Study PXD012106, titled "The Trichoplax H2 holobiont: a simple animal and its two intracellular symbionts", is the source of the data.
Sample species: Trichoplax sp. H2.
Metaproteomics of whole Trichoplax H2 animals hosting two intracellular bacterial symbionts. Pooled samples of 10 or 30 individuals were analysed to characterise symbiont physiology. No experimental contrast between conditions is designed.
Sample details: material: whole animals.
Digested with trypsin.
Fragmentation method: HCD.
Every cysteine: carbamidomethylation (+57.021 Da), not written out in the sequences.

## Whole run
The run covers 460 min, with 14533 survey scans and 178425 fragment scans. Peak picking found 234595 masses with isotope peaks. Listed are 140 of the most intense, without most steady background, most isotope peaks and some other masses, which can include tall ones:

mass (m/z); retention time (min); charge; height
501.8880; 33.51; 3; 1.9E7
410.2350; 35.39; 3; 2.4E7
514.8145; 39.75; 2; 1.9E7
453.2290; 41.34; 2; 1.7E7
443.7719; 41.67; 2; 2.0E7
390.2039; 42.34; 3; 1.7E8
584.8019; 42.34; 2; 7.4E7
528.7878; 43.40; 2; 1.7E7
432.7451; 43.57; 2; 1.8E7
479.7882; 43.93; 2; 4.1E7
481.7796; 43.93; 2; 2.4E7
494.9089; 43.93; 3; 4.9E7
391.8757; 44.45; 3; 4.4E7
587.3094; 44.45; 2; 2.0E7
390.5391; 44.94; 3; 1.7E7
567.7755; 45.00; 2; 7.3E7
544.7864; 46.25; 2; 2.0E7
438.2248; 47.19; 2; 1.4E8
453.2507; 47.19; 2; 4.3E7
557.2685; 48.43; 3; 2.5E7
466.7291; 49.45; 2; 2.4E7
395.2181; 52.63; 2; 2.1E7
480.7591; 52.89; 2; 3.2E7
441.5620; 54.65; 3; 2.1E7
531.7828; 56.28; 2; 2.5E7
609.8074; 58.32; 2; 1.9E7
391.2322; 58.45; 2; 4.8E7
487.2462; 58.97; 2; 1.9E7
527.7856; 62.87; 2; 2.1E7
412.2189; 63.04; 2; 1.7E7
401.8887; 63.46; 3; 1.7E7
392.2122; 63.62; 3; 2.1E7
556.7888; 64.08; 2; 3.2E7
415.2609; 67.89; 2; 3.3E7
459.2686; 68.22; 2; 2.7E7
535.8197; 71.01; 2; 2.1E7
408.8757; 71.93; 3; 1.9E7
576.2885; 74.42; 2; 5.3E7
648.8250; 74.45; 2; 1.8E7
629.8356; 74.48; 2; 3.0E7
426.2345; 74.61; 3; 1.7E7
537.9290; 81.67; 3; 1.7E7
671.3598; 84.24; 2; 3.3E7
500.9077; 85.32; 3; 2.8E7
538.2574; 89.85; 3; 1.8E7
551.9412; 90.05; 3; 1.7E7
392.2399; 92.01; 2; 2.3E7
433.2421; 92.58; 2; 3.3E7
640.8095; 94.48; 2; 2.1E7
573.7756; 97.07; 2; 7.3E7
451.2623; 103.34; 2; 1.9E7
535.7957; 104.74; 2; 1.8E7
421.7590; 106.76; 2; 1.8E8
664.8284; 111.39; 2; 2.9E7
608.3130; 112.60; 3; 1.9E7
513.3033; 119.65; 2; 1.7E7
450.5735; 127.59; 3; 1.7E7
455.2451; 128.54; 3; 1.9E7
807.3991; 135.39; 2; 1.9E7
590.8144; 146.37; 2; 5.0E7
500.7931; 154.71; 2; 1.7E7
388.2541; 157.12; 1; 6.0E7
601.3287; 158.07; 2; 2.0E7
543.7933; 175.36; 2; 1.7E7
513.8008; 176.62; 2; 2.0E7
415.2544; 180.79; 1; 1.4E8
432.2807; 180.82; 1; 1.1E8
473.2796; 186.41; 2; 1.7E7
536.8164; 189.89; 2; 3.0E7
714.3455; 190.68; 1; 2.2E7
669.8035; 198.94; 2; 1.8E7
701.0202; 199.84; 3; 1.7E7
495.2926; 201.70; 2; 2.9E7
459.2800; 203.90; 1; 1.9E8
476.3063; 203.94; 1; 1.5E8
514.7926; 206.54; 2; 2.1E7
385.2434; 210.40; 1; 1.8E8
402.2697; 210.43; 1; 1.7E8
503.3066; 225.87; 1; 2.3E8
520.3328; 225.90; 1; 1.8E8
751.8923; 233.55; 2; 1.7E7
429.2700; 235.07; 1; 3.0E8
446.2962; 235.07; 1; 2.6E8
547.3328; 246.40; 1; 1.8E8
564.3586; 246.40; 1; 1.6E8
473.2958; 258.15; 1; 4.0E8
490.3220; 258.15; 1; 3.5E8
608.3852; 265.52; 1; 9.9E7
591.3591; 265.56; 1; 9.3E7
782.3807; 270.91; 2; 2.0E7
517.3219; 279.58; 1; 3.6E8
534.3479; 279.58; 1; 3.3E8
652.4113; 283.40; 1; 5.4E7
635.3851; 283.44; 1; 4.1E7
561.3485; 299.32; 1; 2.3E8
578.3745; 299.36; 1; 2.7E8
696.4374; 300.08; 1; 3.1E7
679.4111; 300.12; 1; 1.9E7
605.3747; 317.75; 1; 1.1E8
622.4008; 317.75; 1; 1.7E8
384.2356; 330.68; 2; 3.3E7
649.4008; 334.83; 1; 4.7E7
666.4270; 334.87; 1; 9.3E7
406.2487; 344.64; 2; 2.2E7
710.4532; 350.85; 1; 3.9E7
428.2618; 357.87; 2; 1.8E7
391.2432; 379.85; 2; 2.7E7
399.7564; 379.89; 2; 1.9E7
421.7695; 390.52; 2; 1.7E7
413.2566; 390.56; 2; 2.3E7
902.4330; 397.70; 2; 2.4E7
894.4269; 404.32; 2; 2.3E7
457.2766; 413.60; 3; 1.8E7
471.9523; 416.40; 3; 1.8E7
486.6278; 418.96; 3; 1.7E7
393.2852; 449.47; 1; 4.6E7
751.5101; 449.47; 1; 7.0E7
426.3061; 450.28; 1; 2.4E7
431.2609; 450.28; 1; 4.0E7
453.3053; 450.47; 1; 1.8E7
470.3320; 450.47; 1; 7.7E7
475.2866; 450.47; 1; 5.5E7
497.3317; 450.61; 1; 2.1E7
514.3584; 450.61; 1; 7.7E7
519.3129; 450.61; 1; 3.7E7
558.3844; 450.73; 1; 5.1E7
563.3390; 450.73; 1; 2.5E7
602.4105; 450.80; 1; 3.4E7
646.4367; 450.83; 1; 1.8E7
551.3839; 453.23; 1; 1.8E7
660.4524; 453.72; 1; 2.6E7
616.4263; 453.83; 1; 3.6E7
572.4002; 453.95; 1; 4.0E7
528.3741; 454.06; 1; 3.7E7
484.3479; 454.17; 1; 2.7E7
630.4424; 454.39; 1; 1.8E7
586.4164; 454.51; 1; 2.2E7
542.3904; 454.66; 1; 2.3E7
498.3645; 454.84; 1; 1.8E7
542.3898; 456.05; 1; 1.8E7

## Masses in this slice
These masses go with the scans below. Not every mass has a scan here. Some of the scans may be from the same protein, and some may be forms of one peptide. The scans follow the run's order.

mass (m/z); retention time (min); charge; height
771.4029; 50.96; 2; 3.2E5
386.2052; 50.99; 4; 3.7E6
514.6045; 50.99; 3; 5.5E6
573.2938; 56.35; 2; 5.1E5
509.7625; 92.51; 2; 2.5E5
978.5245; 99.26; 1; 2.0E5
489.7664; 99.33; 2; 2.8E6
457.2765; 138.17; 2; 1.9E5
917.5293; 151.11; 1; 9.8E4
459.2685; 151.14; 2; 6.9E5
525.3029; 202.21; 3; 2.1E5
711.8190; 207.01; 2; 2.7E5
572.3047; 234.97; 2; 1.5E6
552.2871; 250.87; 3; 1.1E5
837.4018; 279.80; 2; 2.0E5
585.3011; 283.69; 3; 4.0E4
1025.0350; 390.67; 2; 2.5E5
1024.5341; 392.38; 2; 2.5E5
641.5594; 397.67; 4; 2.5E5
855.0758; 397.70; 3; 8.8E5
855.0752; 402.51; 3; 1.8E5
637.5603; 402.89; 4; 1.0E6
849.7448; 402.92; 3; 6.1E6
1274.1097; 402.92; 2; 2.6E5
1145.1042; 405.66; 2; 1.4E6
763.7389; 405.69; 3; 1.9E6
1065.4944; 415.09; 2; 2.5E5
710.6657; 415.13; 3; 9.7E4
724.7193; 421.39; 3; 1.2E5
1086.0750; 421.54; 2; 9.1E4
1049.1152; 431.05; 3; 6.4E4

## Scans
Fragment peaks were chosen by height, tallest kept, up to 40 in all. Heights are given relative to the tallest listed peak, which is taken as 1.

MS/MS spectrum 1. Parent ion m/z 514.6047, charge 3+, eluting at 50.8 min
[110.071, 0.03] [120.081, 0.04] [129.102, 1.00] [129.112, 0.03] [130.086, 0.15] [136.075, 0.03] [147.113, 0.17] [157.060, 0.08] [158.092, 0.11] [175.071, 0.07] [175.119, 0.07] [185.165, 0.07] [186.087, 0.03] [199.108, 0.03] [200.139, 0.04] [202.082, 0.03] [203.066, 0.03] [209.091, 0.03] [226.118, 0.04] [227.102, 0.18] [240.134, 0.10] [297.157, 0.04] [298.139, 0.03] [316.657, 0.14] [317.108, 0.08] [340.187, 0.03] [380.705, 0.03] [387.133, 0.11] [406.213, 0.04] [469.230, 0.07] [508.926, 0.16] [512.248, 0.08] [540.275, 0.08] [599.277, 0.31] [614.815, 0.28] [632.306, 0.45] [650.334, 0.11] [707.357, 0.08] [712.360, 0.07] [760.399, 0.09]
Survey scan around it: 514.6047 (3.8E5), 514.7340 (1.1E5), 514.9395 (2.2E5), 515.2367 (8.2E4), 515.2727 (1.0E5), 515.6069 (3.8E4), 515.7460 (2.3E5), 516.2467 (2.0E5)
Fragment ions:
147.11 → y1 +K
406.21 → y3 +CV
632.31 → y5 +PE
316.66 → y5(2+)
760.40 → y6 +K
380.71 → y6(2+)
614.82 → y10(2+)
650.33 → y11(2+) +A
707.36 → y12(2+) +N
540.28 → b5
129.10 → y1-H2O
130.09 → y1-NH3
226.12 → b2-NH3
297.16 → b3-NH3
508.93 → precursor-NH3(3+)
298.14 → internal-APE
340.19 → internal-PEL
387.13 → internal-PEC
469.23 → internal-PELE
Peptide call: KNAPELEKPECVK
Confidence: confident
Probable second peptide in the scan: SDNLSYSSR, charge 2, m/z 514.74; its peaks: y1 175.12, b2 203.07, b3 317.11, y4 512.25, y5 599.28, y6 712.36

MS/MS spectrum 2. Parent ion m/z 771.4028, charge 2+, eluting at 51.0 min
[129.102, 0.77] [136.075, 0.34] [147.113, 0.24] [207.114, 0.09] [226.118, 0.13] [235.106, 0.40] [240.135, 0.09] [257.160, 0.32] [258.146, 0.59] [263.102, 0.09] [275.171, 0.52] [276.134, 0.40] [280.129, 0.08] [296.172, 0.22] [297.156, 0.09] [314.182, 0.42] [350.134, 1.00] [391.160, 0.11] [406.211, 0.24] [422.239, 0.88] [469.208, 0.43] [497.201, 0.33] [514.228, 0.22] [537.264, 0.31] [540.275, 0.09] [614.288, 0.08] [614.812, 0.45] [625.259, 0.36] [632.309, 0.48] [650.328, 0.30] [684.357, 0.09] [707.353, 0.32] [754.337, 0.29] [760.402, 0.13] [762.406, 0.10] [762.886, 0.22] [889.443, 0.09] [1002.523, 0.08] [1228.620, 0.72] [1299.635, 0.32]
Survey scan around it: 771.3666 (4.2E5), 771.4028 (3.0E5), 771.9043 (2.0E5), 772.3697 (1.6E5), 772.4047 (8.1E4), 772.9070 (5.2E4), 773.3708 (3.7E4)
The same neutral mass as scan 1, at another charge and at about the same time. Shared peaks include scan 1's b5, y1, y3, y5, y6, y10(2+), y11(2+) and y12(2+).
Fragment ions:
147.11 → y1 +K
406.21 → y3 +CV
632.31 → y5 +PE
760.40 → y6 +K
889.44 → y7 +E
1002.52 → y8 +L
1228.62 → y10 +PE
614.81 → y10(2+)
650.33 → y11(2+) +A
707.35 → y12(2+) +N
314.18 → b3 +KNA
540.28 → b5 +PE
129.10 → y1-H2O
614.29 → y5-H2O
226.12 → b2-NH3
296.17 → b3-H2O
297.16 → b3-NH3
762.41 → precursor-H2O(2+)
762.89 → precursor-NH3(2+)
Peptide call: KNAPELEKPECVK
Confidence: confident

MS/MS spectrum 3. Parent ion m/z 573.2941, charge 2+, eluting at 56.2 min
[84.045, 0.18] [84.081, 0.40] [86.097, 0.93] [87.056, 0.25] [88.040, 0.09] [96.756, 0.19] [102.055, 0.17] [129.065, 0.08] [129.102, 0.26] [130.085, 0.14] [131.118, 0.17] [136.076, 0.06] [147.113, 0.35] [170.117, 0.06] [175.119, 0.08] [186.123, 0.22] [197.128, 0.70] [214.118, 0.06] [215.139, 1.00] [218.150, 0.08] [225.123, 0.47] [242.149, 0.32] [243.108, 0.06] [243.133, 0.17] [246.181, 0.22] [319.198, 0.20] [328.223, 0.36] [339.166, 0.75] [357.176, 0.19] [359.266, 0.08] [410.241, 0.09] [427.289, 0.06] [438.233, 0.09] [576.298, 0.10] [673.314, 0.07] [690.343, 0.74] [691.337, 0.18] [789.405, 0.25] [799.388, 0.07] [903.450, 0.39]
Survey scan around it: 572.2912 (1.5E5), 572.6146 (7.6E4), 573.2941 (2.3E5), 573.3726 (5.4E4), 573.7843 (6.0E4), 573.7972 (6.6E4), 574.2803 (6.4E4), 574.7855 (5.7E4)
Fragment ions:
147.11 → y1 +K
218.15 → y2 +A
319.20 → y3 +T
576.30 → y5 +QE
690.34 → y6 +N
789.41 → y7 +V
903.45 → y8 +N
243.13 → b2 +EL
357.18 → b3 +N
129.10 → y1-H2O
130.09 → y1-NH3
673.31 → y6-NH3
225.12 → b2-H2O
339.17 → b3-H2O
438.23 → b4-H2O
102.06 → a1
215.14 → a2
186.12 → internal-NV-CO
214.12 → internal-NV
243.11 → internal-NQ
84.05 → immonium E-H2O
84.08 → immonium K-NH3
86.10 → immonium L/I
87.06 → immonium N
Peptide call: ELNVNQETAK
Confidence: confident

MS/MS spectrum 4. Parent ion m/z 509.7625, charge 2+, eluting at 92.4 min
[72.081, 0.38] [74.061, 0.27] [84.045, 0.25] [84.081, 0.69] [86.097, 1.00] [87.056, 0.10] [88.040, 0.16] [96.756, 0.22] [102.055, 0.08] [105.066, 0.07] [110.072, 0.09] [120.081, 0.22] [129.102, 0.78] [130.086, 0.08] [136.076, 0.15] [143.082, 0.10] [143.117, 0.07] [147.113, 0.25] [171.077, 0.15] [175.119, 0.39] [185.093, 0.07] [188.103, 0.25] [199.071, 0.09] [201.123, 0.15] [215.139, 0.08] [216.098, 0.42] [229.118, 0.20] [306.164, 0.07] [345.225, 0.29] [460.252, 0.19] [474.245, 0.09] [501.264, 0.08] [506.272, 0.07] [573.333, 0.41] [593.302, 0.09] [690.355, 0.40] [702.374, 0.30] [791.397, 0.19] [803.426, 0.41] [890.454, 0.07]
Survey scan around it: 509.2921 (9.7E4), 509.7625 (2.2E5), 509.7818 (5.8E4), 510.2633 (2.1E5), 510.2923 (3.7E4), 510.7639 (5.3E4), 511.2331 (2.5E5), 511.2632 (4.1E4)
Fragment ions:
175.12 → y1 +R
345.23 → y3 +GL
460.25 → y4 +D
573.33 → y5 +L
702.37 → y6 +E
803.43 → y7 +T
216.10 → b2 +NT
199.07 → b2-NH3
87.06 → a1
188.10 → a2
201.12 → internal-LD-CO
229.12 → internal-LD
74.06 → immonium T
84.05 → immonium E-H2O
86.10 → immonium L/I
88.04 → immonium D
102.06 → immonium E
Peptide call: NTTELDGLR
Confidence: probable

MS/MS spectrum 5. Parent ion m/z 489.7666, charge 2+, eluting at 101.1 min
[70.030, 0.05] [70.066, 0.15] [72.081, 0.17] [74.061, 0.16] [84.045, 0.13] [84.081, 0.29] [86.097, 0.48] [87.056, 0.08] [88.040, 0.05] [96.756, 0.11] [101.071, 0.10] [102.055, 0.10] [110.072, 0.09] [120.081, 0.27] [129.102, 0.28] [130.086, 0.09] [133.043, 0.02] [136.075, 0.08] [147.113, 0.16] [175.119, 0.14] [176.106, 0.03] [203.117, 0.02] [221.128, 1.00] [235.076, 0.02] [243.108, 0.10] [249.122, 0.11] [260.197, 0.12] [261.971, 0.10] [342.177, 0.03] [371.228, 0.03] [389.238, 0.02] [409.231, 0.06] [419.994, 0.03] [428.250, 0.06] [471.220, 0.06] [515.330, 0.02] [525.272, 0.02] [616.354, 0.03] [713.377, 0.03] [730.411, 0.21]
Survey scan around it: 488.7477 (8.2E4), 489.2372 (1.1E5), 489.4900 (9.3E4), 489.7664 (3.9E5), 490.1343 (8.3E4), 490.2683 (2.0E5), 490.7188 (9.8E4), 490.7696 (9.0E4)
Fragment ions:
147.11 → y1 +K
260.20 → y2 +I
389.24 → y3 +E
730.41 → y6 +NQV
249.12 → b2 +TF
129.10 → y1-H2O
130.09 → y1-NH3
371.23 → y3-H2O
713.38 → y6-NH3
74.06 → a1
221.13 → a2
243.11 → internal-NQ
342.18 → internal-NQV
471.22 → internal-NQVE
72.08 → immonium V
84.05 → immonium E-H2O
84.08 → immonium K-NH3
86.10 → immonium L/I
87.06 → immonium N
101.07 → immonium Q
102.06 → immonium E
120.08 → immonium F
Peptide call: TFNQVEIK
Confidence: confident

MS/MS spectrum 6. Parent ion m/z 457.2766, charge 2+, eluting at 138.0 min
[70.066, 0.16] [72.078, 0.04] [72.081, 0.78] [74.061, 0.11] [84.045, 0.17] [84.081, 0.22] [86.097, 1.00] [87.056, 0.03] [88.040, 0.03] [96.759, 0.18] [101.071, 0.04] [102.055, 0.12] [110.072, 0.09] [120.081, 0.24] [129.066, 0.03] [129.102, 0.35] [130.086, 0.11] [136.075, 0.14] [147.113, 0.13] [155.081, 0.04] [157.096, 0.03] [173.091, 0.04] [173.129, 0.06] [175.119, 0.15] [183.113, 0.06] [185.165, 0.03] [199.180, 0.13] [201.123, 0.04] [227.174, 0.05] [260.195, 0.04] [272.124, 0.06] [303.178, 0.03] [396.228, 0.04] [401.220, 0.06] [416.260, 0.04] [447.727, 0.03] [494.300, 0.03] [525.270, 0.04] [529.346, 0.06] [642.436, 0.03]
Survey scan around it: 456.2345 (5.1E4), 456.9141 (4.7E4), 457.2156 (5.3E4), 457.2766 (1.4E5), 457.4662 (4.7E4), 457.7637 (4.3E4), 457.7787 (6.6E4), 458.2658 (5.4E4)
Fragment ions:
175.12 → y1 +R
303.18 → y2 +Q
416.26 → y3 +I
529.35 → y4 +L
642.44 → y5 +L
157.10 → b2 +VG
272.12 → b3 +D
129.10 → a2
199.18 → internal-LL-CO
227.17 → internal-LL
72.08 → immonium V
84.05 → immonium Q-NH3
86.10 → immonium L/I
88.04 → immonium D
101.07 → immonium Q
Peptide call: VGDLLIQR
Confidence: confident

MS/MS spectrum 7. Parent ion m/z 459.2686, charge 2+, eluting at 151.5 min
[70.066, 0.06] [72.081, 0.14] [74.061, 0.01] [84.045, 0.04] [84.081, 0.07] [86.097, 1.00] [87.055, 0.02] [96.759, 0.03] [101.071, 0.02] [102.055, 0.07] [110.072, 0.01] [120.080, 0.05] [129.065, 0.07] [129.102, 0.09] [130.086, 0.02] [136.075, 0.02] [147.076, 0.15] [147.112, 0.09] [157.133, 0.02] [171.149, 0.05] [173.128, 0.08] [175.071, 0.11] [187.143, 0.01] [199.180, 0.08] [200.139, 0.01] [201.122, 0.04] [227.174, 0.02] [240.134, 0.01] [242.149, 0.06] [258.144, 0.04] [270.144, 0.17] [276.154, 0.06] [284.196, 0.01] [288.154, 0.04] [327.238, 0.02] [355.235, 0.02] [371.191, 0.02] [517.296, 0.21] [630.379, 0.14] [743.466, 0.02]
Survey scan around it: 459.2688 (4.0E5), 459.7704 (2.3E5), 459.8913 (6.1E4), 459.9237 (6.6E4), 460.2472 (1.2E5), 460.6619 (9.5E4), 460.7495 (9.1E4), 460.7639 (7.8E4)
Fragment ions:
276.15 → y2 +KE
517.30 → y4 +QI
630.38 → y5 +L
743.47 → y6 +L
175.07 → b2 +SS
288.15 → b3 +L
258.14 → y2-H2O
270.14 → b3-H2O
147.08 → a2
173.13 → internal-SL-CO
199.18 → internal-LL-CO
201.12 → internal-SL
227.17 → internal-LL
242.15 → internal-LQ
355.24 → internal-LLQ
84.05 → immonium E-H2O
84.08 → immonium K-NH3
86.10 → immonium L/I
101.07 → immonium Q
102.06 → immonium E
Peptide call: SSLLQIKE
Confidence: confident

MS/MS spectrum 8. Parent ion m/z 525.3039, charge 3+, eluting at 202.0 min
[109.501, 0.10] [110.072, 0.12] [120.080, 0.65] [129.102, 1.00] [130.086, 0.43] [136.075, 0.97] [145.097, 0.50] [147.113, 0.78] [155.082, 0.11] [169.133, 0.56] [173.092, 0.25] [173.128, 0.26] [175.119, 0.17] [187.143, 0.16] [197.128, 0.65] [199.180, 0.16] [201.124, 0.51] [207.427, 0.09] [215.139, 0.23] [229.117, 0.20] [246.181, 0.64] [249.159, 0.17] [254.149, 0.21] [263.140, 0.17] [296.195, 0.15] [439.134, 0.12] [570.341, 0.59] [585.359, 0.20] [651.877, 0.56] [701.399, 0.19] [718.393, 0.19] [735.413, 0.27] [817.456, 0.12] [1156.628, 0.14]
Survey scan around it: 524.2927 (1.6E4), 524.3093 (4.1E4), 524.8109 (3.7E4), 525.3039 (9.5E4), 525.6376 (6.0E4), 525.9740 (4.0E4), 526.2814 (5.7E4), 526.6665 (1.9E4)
Fragment ions:
147.11 → y1 +K
246.18 → y2 +V
585.36 → y5 +PIE
570.34 → y10(2+)
651.88 → y11(2+) +Y
173.09 → b2 +AT
129.10 → y1-H2O
130.09 → y1-NH3
155.08 → b2-H2O
254.15 → b3-H2O
145.10 → a2
173.13 → internal-TV-CO
201.12 → internal-TV
229.12 → internal-EV
263.14 → internal-VY
136.08 → immonium Y
Peptide call: ATVYILGRDPIEVK
Confidence: probable

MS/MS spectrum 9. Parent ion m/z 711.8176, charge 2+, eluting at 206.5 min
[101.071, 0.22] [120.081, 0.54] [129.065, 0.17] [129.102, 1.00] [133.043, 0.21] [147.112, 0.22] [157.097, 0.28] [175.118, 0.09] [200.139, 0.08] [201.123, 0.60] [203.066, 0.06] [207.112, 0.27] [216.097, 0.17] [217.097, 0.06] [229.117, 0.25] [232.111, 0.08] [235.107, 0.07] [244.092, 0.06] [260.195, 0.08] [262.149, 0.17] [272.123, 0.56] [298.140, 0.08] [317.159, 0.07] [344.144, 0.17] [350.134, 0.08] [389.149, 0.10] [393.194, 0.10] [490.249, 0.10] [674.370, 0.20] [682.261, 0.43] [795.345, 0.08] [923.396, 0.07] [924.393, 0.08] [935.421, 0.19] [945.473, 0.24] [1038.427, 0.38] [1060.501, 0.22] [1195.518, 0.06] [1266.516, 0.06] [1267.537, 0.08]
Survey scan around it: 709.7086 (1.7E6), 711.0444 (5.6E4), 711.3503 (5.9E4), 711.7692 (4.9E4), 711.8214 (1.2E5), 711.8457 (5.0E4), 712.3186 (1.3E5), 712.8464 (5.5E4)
Fragment ions:
175.12 → y1 +R
262.15 → y2 +S
393.19 → y3 +M
682.26 → y5 +CE
795.35 → y6 +L
923.40 → y7 +Q
1038.43 → y8 +D
157.10 → b2 +GV
272.12 → b3 +D
129.10 → a2
344.14 → internal-DLD
101.07 → immonium Q
133.04 → immonium C(cam)
924.39 → y7 M+1
Peptide call: GVDLDQLCEMSR
Confidence: probable

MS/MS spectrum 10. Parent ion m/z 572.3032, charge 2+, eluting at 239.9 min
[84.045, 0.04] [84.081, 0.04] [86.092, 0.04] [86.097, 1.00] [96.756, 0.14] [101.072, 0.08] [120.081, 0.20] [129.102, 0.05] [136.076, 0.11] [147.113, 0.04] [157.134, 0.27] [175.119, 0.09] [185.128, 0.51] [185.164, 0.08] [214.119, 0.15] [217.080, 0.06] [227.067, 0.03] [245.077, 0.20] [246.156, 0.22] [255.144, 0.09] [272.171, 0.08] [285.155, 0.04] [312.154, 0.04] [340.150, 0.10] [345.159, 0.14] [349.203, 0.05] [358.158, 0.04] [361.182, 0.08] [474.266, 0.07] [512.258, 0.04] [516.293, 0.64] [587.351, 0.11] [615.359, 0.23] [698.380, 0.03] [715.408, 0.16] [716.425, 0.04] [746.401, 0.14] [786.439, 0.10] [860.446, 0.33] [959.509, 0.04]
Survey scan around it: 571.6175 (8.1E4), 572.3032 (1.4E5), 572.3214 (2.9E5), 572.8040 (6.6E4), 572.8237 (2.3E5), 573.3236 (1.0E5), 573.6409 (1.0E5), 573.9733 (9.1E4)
Fragment ions:
175.12 → y1 +R
246.16 → y2 +A
361.18 → y3 +D
474.27 → y4 +L
587.35 → y5 +L
715.41 → y6 +Q
786.44 → y7 +A
245.08 → b2 +ED
358.16 → b3 +L
698.38 → y6-NH3
349.20 → y6-H2O(2+)
227.07 → b2-H2O
340.15 → b3-H2O
217.08 → a2
84.05 → immonium E-H2O
86.10 → immonium L/I
101.07 → immonium Q
Peptide call: EDLAQLLDAR
Confidence: confident

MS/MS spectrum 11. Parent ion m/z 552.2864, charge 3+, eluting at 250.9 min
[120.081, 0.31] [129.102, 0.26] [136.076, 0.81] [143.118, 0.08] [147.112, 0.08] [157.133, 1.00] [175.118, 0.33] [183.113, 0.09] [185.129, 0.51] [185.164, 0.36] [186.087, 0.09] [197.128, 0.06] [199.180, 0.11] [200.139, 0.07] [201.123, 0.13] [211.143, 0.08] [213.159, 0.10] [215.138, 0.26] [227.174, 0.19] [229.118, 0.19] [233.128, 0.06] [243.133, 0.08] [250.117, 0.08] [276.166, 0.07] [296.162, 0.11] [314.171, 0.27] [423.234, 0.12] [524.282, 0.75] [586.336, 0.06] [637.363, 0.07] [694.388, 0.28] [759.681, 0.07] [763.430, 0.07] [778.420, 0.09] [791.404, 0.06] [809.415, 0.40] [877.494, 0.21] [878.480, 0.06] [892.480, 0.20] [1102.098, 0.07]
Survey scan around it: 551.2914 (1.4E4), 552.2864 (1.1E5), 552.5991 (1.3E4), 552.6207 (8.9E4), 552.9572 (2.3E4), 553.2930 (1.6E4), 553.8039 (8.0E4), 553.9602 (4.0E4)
Fragment ions: nothing assigned
Peptide call: unassigned

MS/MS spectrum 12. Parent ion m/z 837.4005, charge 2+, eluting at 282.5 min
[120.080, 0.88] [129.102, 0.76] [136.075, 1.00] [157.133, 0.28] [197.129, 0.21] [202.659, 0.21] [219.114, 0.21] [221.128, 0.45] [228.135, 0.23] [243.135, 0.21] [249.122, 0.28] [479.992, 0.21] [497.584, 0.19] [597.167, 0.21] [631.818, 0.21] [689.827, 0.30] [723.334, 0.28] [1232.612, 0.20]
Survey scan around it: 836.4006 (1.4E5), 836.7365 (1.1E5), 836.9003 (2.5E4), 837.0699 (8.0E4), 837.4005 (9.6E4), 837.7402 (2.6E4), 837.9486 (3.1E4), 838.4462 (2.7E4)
Fragment ions:
723.33 → y6
120.08 → immonium F
136.08 → immonium Y
Peptide call: KFTAQYDPVDGYNR
Confidence: possible

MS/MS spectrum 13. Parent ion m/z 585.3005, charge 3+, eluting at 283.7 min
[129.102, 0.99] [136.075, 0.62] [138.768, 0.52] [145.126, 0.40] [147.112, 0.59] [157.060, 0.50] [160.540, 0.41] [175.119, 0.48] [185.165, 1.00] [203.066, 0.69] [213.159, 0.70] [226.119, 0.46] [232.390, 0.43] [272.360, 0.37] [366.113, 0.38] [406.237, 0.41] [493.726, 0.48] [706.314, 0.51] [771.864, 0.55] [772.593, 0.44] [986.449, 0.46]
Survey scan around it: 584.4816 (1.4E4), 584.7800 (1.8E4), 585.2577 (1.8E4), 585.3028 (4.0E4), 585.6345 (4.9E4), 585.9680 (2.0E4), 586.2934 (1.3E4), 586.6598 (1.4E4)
Fragment ions: nothing assigned
Peptide call: not identified

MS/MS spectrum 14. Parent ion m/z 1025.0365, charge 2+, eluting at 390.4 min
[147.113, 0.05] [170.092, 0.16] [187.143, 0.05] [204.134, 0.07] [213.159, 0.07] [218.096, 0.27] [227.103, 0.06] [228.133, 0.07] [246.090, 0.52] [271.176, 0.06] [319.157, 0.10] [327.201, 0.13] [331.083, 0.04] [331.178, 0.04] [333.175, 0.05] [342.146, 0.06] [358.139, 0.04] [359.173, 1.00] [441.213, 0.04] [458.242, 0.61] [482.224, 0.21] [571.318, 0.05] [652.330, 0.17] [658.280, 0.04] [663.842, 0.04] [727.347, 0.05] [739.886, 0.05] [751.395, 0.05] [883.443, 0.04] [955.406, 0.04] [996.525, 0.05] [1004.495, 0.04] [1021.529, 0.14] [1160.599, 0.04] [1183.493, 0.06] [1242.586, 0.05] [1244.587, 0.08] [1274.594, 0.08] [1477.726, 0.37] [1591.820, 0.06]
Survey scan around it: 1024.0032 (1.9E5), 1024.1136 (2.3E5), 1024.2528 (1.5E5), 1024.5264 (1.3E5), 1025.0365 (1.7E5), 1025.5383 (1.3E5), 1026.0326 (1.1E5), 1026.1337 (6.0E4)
Fragment ions:
147.11 → y1 +K
204.13 → y2 +G
319.16 → y3 +N(+0.98)
482.22 → y4 +Y
652.33 → y6 +GI
751.40 → y7 +V
1021.53 → y10 +GNV
1477.73 → y14
246.09 → b2 +NM
359.17 → b3 +I
458.24 → b4 +V
571.32 → b5 +L
1004.50 → y10-NH3
342.15 → b3-NH3
441.21 → b4-NH3
218.10 → a2
331.18 → a3
213.16 → internal-IV
227.10 → internal-PE
358.14 → internal-PEM
Peptide call: NMIVLPEMVGNVVGIYN(+0.98)GK as its M+1 isotope
Confidence: possible

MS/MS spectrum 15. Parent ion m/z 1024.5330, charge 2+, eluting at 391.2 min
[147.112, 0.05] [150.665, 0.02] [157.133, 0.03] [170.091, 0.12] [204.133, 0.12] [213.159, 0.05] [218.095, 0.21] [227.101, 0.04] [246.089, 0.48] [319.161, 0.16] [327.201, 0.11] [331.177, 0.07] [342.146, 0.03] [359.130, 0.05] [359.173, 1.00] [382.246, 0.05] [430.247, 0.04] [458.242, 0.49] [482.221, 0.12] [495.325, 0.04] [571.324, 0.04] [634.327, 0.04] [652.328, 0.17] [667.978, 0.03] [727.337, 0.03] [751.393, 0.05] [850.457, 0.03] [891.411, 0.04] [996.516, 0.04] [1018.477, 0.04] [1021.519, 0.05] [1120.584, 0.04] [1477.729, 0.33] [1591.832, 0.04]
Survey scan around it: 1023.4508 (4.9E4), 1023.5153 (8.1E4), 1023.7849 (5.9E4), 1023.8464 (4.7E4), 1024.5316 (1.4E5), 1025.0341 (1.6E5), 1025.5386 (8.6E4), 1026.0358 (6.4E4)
Fragment ions:
147.11 → y1 +K
204.13 → y2 +G
319.16 → y3 +N(+0.98)
482.22 → y4 +Y
652.33 → y6 +GI
751.39 → y7 +V
850.46 → y8 +V
1021.52 → y10 +GN
1120.58 → y11 +V
1477.73 → y14 +PEM
246.09 → b2 +NM
359.17 → b3 +I
458.24 → b4 +V
571.32 → b5 +L
342.15 → b3-NH3
218.10 → a2
331.18 → a3
430.25 → a4
213.16 → internal-IV
227.10 → internal-PE
Peptide call: NMIVLPEMVGNVVGIYN(+0.98)GK
Confidence: confident

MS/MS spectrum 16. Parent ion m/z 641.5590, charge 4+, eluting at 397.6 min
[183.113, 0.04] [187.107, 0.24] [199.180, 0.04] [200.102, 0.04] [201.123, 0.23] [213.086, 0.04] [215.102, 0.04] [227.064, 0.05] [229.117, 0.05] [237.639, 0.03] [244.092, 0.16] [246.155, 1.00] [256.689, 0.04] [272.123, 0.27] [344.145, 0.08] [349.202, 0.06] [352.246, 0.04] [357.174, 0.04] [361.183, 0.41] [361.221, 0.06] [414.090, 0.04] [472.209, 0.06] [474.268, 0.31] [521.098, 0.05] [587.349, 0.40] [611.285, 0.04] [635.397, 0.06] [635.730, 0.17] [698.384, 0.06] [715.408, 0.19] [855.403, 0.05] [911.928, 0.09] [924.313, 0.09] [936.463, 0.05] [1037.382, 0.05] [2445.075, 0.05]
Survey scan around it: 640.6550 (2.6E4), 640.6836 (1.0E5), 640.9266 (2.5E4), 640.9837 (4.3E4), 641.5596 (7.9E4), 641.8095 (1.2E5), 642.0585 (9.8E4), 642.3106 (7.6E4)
Relative to scan 10, the neutral mass is about 1419.62 Da heavier. The peaks in common include that scan's y2, y3, y4, y5 and y6.
Fragment ions:
246.16 → y2 +AR
361.18 → y3 +D
474.27 → y4 +L
237.64 → y4(2+)
587.35 → y5 +L
715.41 → y6 +Q
911.93 → y15(2+)
272.12 → b3 +GVD
698.38 → y6-NH3
349.20 → y6-H2O(2+)
187.11 → internal-VD-CO
200.10 → internal-AQ
201.12 → internal-DL-CO
215.10 → internal-VD
229.12 → internal-DL
244.09 → internal-DQ
344.15 → internal-DLD
357.17 → internal-LDQ
Peptide call: GVDLDQLCEM(+15.99)SREDLAQLLDAR
Confidence: probable

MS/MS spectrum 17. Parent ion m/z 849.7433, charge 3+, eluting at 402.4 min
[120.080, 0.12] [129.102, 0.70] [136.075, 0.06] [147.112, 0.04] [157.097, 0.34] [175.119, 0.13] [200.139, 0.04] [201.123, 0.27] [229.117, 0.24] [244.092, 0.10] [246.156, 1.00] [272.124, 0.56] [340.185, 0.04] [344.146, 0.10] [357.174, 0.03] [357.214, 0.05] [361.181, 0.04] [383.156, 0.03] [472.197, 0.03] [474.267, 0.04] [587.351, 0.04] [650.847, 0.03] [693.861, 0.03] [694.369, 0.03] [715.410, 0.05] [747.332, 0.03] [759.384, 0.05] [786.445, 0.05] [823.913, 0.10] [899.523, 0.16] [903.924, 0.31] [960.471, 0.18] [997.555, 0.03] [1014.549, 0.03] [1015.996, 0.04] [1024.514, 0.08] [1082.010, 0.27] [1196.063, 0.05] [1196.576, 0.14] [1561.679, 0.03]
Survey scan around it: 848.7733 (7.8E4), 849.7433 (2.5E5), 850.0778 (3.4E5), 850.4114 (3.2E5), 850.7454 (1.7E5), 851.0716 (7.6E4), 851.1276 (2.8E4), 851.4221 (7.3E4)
Compared with scan 16, this peptide measures about 16.00 Da lighter. Recurring here: scan 16's b3, y2, y3, y4, y5 and y6. Moved by the same mass, divided by the ion's charge: scan 16's y15(2+) to 903.92.
Fragment ions:
175.12 → y1 +R
246.16 → y2 +A
361.18 → y3 +D
474.27 → y4 +L
587.35 → y5 +L
715.41 → y6 +Q
786.45 → y7 +A
899.52 → y8 +L
1014.55 → y9 +D
693.86 → y12(2+) +SRE
759.38 → y13(2+) +M
823.91 → y14(2+) +E
903.92 → y15(2+) +C
960.47 → y16(2+) +L
1082.01 → y18(2+) +DQ
1196.06 → y20(2+) +DL
157.10 → b2 +GV
272.12 → b3 +D
1016.00 → y17-NH3(2+)
129.10 → a2
201.12 → internal-DL-CO
229.12 → internal-DL
244.09 → internal-DQ
344.15 → internal-DLD
357.17 → internal-LDQ
694.37 → y12(2+) M+1
Peptide call: GVDLDQLCEMSREDLAQLLDAR
Confidence: confident

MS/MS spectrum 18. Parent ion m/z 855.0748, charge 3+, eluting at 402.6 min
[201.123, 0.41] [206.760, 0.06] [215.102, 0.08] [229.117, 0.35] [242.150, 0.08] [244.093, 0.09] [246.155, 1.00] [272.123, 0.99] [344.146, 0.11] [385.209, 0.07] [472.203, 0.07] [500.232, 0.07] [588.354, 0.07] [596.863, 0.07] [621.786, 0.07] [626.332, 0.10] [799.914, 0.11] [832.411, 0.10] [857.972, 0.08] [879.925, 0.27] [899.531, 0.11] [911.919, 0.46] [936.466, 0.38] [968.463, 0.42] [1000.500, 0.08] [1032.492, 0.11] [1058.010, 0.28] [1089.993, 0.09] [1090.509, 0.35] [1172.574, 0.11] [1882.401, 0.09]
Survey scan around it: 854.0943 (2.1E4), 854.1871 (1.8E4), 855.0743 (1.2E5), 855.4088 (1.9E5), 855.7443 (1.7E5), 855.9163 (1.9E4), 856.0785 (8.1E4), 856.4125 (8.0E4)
The same neutral mass as scan 16, at another charge, but 5 min later. Recurring here: that scan's b3, y2 and y15(2+).
Fragment ions:
246.16 → y2 +AR
899.53 → y8
911.92 → y15(2+)
968.46 → y16(2+) +L
1032.49 → y17(2+) +Q
1089.99 → y18(2+) +D
272.12 → b3 +GVD
385.21 → b4 +L
500.23 → b5 +D
879.93 → y15-CH4SO(2+)
936.47 → y16-CH4SO(2+)
1058.01 → y18-CH4SO(2+)
201.12 → internal-DL-CO
215.10 → internal-VD
229.12 → internal-DL
242.15 → internal-QL
244.09 → internal-DQ
344.15 → internal-DLD
472.20 → internal-DLDQ
Peptide call: GVDLDQLCEM(+15.99)SREDLAQLLDAR
Confidence: probable

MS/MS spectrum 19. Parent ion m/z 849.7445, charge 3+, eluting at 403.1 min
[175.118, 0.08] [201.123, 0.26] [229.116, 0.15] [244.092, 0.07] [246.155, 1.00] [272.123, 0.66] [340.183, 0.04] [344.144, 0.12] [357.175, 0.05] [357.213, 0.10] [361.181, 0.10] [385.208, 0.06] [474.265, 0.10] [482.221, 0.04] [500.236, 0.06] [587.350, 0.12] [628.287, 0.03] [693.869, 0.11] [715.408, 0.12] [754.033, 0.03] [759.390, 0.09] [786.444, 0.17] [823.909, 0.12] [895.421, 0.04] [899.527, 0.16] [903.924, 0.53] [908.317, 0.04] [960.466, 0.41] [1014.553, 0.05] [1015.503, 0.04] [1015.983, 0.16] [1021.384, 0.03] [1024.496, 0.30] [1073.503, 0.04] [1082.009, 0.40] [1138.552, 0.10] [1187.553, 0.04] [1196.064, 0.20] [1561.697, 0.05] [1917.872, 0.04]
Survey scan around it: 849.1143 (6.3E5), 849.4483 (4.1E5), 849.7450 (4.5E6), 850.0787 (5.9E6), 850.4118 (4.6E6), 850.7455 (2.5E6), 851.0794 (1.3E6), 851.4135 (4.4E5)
The same precursor as scan 17. The peaks in common include that scan's y9, y12(2+), y13(2+), y14(2+), y15(2+), y16(2+), y18(2+) and y20(2+).
Fragment ions:
175.12 → y1 +R
246.16 → y2 +A
361.18 → y3 +D
474.27 → y4 +L
587.35 → y5 +L
715.41 → y6 +Q
786.44 → y7 +A
899.53 → y8 +L
1014.55 → y9 +D
693.87 → y12(2+) +SRE
759.39 → y13(2+) +M
823.91 → y14(2+) +E
903.92 → y15(2+) +C
960.47 → y16(2+) +L
1024.50 → y17(2+) +Q
1082.01 → y18(2+) +D
1138.55 → y19(2+) +L
1196.06 → y20(2+) +D
272.12 → b3 +GVD
385.21 → b4 +L
500.24 → b5 +D
628.29 → b6 +Q
1015.98 → y17-NH3(2+)
1073.50 → y18-NH3(2+)
1187.55 → y20-NH3(2+)
482.22 → b5-H2O
357.21 → a4
201.12 → internal-DL-CO
229.12 → internal-DL
244.09 → internal-DQ
344.14 → internal-DLD
357.18 → internal-LDQ
Peptide call: GVDLDQLCEMSREDLAQLLDAR
Confidence: confident

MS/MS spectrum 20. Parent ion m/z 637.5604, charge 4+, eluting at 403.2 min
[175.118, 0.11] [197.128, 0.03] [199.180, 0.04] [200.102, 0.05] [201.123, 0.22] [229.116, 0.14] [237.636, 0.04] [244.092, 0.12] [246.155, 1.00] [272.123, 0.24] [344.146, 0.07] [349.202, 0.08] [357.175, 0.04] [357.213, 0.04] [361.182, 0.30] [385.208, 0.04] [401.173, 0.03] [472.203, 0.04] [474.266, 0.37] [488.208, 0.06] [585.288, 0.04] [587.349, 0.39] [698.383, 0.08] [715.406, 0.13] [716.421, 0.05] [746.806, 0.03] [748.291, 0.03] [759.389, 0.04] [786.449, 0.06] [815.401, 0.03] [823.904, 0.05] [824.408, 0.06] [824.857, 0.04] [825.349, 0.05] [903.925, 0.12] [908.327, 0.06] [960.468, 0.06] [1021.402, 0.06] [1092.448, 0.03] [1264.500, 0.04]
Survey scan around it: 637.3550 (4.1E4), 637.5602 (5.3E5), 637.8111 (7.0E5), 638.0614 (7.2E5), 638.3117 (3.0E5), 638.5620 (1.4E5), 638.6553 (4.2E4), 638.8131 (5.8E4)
Same neutral mass as scan 19, at another charge and at about the same time. Shared peaks include that scan's y4, y5, y6, y7, y13(2+), y14(2+), y15(2+) and y16(2+).
Fragment ions:
175.12 → y1 +R
246.16 → y2 +A
361.18 → y3 +D
474.27 → y4 +L
237.64 → y4(2+)
587.35 → y5 +L
715.41 → y6 +Q
786.45 → y7 +A
759.39 → y13(2+)
823.90 → y14(2+) +E
903.93 → y15(2+) +C
960.47 → y16(2+) +L
272.12 → b3 +GVD
385.21 → b4 +L
698.38 → y6-NH3
349.20 → y6-H2O(2+)
815.40 → y14-NH3(2+)
357.21 → a4
200.10 → internal-AQ
201.12 → internal-DL-CO
229.12 → internal-DL
244.09 → internal-DQ
344.15 → internal-DLD
357.18 → internal-LDQ
472.20 → internal-DLDQ
488.21 → internal-SRED
824.41 → y14(2+) M+1
Peptide call: GVDLDQLCEMSREDLAQLLDAR
Confidence: confident

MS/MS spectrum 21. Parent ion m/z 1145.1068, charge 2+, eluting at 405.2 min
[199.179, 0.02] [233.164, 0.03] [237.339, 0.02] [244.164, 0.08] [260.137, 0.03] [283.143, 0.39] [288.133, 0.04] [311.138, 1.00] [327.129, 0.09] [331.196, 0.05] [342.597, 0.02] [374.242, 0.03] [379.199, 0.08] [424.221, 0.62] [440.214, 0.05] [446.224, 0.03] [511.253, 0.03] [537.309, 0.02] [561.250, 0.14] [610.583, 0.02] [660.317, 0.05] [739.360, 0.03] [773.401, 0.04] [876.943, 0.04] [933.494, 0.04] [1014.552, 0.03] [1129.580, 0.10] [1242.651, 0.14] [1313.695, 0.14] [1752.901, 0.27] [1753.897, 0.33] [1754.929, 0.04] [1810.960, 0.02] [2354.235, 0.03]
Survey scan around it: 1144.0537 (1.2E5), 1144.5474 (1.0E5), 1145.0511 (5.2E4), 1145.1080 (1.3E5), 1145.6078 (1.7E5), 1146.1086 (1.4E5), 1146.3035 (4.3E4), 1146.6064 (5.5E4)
Fragment ions:
244.16 → y2 +PK
331.20 → y3 +S
446.22 → y4 +D
561.25 → y5 +D
660.32 → y6 +V
773.40 → y7 +L
1014.55 → y9 +QL
1129.58 → y10 +D
1242.65 → y11 +L
1313.70 → y12 +A
1752.90 → y16
876.94 → y16(2+)
933.49 → y17(2+) +L
311.14 → b2 +YF
424.22 → b3 +I
537.31 → b4 +L
283.14 → a2
327.13 → internal-PDN
374.24 → internal-FIL
440.21 → internal-LPDN
511.25 → internal-PDNLA
1753.90 → y16 M+1
Peptide call: YFILPDNLALDQLLVDDSPK
Confidence: confident

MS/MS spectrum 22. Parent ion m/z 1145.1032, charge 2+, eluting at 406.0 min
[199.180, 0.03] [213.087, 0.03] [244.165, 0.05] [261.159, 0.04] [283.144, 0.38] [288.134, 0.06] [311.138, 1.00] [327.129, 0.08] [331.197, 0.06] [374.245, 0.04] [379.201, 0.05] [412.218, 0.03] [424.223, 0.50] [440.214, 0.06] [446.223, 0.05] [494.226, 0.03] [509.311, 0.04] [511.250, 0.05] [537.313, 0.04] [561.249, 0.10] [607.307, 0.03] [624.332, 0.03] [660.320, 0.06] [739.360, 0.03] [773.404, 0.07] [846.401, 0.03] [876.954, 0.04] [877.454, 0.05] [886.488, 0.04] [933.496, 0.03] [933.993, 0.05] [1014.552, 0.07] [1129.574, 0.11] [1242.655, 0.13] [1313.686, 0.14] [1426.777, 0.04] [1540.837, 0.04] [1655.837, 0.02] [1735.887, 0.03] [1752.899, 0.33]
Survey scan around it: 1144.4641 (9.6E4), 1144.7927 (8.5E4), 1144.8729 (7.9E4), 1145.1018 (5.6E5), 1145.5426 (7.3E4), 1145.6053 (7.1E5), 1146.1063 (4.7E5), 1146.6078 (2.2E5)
The same precursor as scan 21. Shared peaks include scan 21's y7, y9, y10, y11, y12, y16, y16(2+) and y17(2+).
Fragment ions:
244.17 → y2 +PK
331.20 → y3 +S
446.22 → y4 +D
561.25 → y5 +D
660.32 → y6 +V
773.40 → y7 +L
886.49 → y8 +L
1014.55 → y9 +Q
1129.57 → y10 +D
1242.66 → y11 +L
1313.69 → y12 +A
1426.78 → y13 +L
1655.84 → y15 +DN
1752.90 → y16 +P
876.95 → y16(2+)
933.50 → y17(2+) +L
311.14 → b2 +YF
424.22 → b3 +I
537.31 → b4 +L
1735.89 → y16-NH3
846.40 → b7-NH3
283.14 → a2
509.31 → a4
213.09 → internal-PD
261.16 → internal-FI
327.13 → internal-PDN
374.25 → internal-FIL
440.21 → internal-LPDN
511.25 → internal-PDNLA
624.33 → internal-PDNLAL
877.45 → y16(2+) M+1
933.99 → y17(2+) M+1
Peptide call: YFILPDNLALDQLLVDDSPK
Confidence: confident

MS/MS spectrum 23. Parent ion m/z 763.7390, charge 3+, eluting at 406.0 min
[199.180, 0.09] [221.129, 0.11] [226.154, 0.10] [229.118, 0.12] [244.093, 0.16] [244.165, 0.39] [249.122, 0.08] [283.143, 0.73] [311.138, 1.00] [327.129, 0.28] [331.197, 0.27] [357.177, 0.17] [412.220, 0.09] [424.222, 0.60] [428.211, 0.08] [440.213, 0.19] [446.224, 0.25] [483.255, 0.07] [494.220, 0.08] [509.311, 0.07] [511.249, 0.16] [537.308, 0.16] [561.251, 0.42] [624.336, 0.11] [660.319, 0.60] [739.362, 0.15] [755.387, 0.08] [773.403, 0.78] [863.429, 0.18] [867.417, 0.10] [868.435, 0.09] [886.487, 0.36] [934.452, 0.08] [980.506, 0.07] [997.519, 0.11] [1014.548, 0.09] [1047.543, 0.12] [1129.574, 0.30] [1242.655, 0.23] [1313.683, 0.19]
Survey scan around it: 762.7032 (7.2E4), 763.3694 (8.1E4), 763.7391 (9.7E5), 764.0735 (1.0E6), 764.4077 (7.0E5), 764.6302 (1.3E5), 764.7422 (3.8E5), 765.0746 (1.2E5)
The same neutral mass as scan 22, at another charge and at about the same time. Recurring here: that scan's y5, y6, y7, y8, y9, y10, y11 and y12.
Fragment ions:
244.17 → y2 +PK
331.20 → y3 +S
446.22 → y4 +D
561.25 → y5 +D
660.32 → y6 +V
773.40 → y7 +L
886.49 → y8 +L
1014.55 → y9 +Q
1129.57 → y10 +D
1242.66 → y11 +L
1313.68 → y12 +A
311.14 → b2 +YF
424.22 → b3 +I
537.31 → b4 +L
863.43 → b7 +PDN
1047.54 → b9 +LA
226.15 → y2-H2O
428.21 → y4-H2O
755.39 → y7-H2O
997.52 → y9-NH3
868.44 → y16-NH3(2+)
283.14 → a2
509.31 → a4
229.12 → internal-LD
244.09 → internal-DQ
327.13 → internal-PDN
357.18 → internal-LDQ
440.21 → internal-LPDN
511.25 → internal-PDNLA
624.34 → internal-PDNLAL
Peptide call: YFILPDNLALDQLLVDDSPK
Confidence: confident

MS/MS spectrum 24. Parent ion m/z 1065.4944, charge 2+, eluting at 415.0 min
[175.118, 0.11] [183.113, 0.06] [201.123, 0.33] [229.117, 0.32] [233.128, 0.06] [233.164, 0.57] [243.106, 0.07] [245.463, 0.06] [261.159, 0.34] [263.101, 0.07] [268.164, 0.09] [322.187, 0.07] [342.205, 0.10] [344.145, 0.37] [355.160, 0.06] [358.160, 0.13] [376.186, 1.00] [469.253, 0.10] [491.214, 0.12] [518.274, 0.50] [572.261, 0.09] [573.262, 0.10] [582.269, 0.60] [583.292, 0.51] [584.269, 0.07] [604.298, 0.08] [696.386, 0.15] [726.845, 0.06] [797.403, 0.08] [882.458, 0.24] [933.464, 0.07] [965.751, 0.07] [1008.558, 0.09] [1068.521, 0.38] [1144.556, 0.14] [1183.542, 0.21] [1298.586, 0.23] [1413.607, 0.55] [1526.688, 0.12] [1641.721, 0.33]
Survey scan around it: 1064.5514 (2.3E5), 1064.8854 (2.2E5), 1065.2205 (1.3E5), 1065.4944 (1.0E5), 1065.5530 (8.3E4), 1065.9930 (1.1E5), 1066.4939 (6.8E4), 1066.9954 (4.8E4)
Fragment ions:
175.12 → y1 +R
322.19 → y2 +F
469.25 → y3 +F
583.29 → y4 +N
696.39 → y5 +I
882.46 → y6 +W
1068.52 → y8 +GE
1183.54 → y9 +D
1298.59 → y10 +D
1413.61 → y11 +D
1526.69 → y12 +I
1641.72 → y13 +D
261.16 → b2 +LF
376.19 → b3 +D
604.30 → b5 +ID
233.16 → a2
201.12 → internal-DI-CO
229.12 → internal-DI
263.10 → internal-FD
342.21 → internal-IDI
344.15 → internal-DID
491.21 → internal-FDID
Peptide call: LFDIDIDDDGEWINFFR
Confidence: confident

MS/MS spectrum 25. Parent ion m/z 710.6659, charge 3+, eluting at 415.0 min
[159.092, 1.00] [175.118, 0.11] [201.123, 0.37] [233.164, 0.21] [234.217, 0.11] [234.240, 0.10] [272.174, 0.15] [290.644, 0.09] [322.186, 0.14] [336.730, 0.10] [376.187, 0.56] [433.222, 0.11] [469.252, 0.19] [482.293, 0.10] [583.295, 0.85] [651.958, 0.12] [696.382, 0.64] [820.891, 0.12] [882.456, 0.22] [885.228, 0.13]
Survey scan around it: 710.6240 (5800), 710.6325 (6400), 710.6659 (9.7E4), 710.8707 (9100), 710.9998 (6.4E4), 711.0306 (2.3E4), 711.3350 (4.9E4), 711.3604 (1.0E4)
Same neutral mass as scan 24, in a different charge state and at about the same time. The peaks in common include that scan's b3, y1, y2, y3, y4, y5 and y6.
Fragment ions:
175.12 → y1 +R
322.19 → y2 +F
469.25 → y3 +F
583.30 → y4 +N
696.38 → y5 +I
882.46 → y6 +W
376.19 → b3 +LFD
433.22 → y6-NH3(2+)
233.16 → a2
159.09 → immonium W
Peptide call: LFDIDIDDDGEWINFFR
Confidence: probable

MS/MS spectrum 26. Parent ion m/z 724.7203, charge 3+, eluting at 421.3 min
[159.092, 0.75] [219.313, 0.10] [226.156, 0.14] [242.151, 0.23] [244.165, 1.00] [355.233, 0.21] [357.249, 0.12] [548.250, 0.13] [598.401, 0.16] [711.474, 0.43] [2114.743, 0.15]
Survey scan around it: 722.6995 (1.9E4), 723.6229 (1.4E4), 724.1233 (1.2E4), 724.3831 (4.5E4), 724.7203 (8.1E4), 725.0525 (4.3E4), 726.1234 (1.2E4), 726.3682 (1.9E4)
Fragment ions:
244.17 → y2 +PK
357.25 → y3 +L
598.40 → y5 +QI
711.47 → y6 +I
226.16 → y2-H2O
242.15 → internal-IQ
355.23 → internal-LIQ
159.09 → immonium W
Peptide call: QGLADTLSMEDWLIQILPK as its M+1 isotope
Confidence: possible

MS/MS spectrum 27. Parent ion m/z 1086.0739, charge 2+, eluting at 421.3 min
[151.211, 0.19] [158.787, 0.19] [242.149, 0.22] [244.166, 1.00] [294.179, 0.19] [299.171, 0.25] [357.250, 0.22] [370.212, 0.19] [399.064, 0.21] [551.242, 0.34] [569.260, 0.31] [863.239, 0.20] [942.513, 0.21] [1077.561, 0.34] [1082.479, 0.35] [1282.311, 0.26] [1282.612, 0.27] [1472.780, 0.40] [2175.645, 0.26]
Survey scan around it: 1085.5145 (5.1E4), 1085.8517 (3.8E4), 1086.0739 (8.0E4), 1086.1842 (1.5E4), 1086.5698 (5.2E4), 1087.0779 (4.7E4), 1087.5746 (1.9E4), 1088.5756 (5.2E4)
Fragment ions:
244.17 → y2 +PK
357.25 → y3 +L
1472.78 → y12
299.17 → b3 +QGL
370.21 → b4 +A
569.26 → b6-NH3
1077.56 → precursor-NH3(2+)
242.15 → internal-IQ
Peptide call: QGLADTLSMEDWLIQILPK
Confidence: probable

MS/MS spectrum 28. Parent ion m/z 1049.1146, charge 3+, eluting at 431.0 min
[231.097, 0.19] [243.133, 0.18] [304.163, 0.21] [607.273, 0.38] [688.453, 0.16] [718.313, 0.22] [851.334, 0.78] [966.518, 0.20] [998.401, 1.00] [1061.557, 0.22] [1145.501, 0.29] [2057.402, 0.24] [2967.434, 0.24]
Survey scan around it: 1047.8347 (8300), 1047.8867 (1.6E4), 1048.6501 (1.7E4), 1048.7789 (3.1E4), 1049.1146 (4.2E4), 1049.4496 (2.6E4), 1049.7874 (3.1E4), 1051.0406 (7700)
Fragment ions:
304.16 → y2 +ER
607.27 → y5 +SSE
851.33 → y7 +DE
998.40 → y8 +F
718.31 → y6-H2O
231.10 → internal-ET
243.13 → internal-IE
Peptide call: YGDFDSIEEETITEIEQFFDESSEER as its M+1 isotope
Confidence: possible

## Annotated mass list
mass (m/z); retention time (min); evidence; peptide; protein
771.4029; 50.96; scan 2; KNAPELEKPECVK; 40S ribosomal protein S15 (B3RSP2)
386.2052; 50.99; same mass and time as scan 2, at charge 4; KNAPELEKPECVK; 40S ribosomal protein S15 (B3RSP2)
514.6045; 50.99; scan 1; KNAPELEKPECVK; 40S ribosomal protein S15 (B3RSP2)
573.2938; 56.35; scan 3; ELNVNQETAK; Uncharacterized protein (B3SA00)
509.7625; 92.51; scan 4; NTTELDGLR; Xaa-Pro aminopeptidase 1 (B3S3B3)
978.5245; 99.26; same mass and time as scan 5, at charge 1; TFNQVEIK; 40S ribosomal protein S15 (B3RSP2)
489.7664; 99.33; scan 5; TFNQVEIK; 40S ribosomal protein S15 (B3RSP2)
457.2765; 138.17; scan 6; VGDLLIQR; Xaa-Pro aminopeptidase 1 (B3S3B3)
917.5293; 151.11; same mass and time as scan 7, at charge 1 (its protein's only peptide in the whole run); SSLLQIKE; CARD domain-containing protein (B3RZN5) (rests on one peptide)
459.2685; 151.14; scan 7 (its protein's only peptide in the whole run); SSLLQIKE; CARD domain-containing protein (B3RZN5) (rests on one peptide)
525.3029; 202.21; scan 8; ATVYILGRDPIEVK; Uncharacterized protein (B3SA00)
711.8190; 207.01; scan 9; GVDLDQLCEMSR; 40S ribosomal protein S15 (B3RSP2)
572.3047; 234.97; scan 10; EDLAQLLDAR; 40S ribosomal protein S15 (B3RSP2)
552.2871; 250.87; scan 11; unassigned; -
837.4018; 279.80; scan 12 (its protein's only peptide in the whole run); KFTAQYDPVDGYNR (uncertain); G-protein coupled receptors family 3 profile domain-containing protein (B3S175), if the peptide is right (rests on one peptide)
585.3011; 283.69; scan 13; unassigned; -
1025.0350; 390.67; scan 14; NMIVLPEMVGNVVGIYN(+0.98)GK as its M+1 isotope (uncertain); 40S ribosomal protein S15 (B3RSP2), if the peptide is right
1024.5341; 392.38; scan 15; NMIVLPEMVGNVVGIYN(+0.98)GK; 40S ribosomal protein S15 (B3RSP2)
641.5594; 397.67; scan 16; GVDLDQLCEM(+15.99)SREDLAQLLDAR; 40S ribosomal protein S15 (B3RSP2)
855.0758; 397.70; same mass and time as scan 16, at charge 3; GVDLDQLCEM(+15.99)SREDLAQLLDAR; 40S ribosomal protein S15 (B3RSP2)
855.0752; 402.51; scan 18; GVDLDQLCEM(+15.99)SREDLAQLLDAR; 40S ribosomal protein S15 (B3RSP2)
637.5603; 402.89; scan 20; GVDLDQLCEMSREDLAQLLDAR; 40S ribosomal protein S15 (B3RSP2)
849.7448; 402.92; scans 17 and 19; GVDLDQLCEMSREDLAQLLDAR; 40S ribosomal protein S15 (B3RSP2)
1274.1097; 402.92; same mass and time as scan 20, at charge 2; GVDLDQLCEMSREDLAQLLDAR; 40S ribosomal protein S15 (B3RSP2)
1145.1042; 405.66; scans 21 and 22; YFILPDNLALDQLLVDDSPK; Small nuclear ribonucleoprotein Sm D1 (B3RVE2)
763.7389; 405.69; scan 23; YFILPDNLALDQLLVDDSPK; Small nuclear ribonucleoprotein Sm D1 (B3RVE2)
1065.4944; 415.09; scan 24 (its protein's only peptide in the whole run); LFDIDIDDDGEWINFFR; DUF4246 domain-containing protein (B3SDR1) (rests on one peptide)
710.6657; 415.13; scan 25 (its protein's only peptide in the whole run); LFDIDIDDDGEWINFFR; DUF4246 domain-containing protein (B3SDR1) (rests on one peptide)
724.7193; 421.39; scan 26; QGLADTLSMEDWLIQILPK as its M+1 isotope (uncertain); Xaa-Pro aminopeptidase 1 (B3S3B3), if the peptide is right
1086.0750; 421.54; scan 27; QGLADTLSMEDWLIQILPK; Xaa-Pro aminopeptidase 1 (B3S3B3)
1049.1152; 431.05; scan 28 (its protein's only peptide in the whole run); YGDFDSIEEETITEIEQFFDESSEER as its M+1 isotope (uncertain); DUF4246 domain-containing protein (B3SDR1), if the peptide is right (rests on one peptide)

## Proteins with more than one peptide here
- Scans 1, 2, 5, 9, 10, 15, 16, 17, 18, 19 and 20: 6 peptides of 40S ribosomal protein S15 (TRIADDRAFT_35692, B3RSP2, Trichoplax adhaerens). These scans cover residues 19-40, 65-77 and 82-108 of its 145 residues. Scan 14 may belong here too.
- Scans 3 and 8: 2 peptides of Uncharacterized protein (TRIADDRAFT_61085, B3SA00, Trichoplax adhaerens). These scans cover residues 180-189 and 269-282 of its 298 residues.
- Scans 4, 6 and 27: 3 peptides of Xaa-Pro aminopeptidase 1 (TRIADDRAFT_28167, B3S3B3, Trichoplax adhaerens). These scans cover residues 95-113, 317-325 and 591-598 of its 615 residues. Scan 26 may belong here too.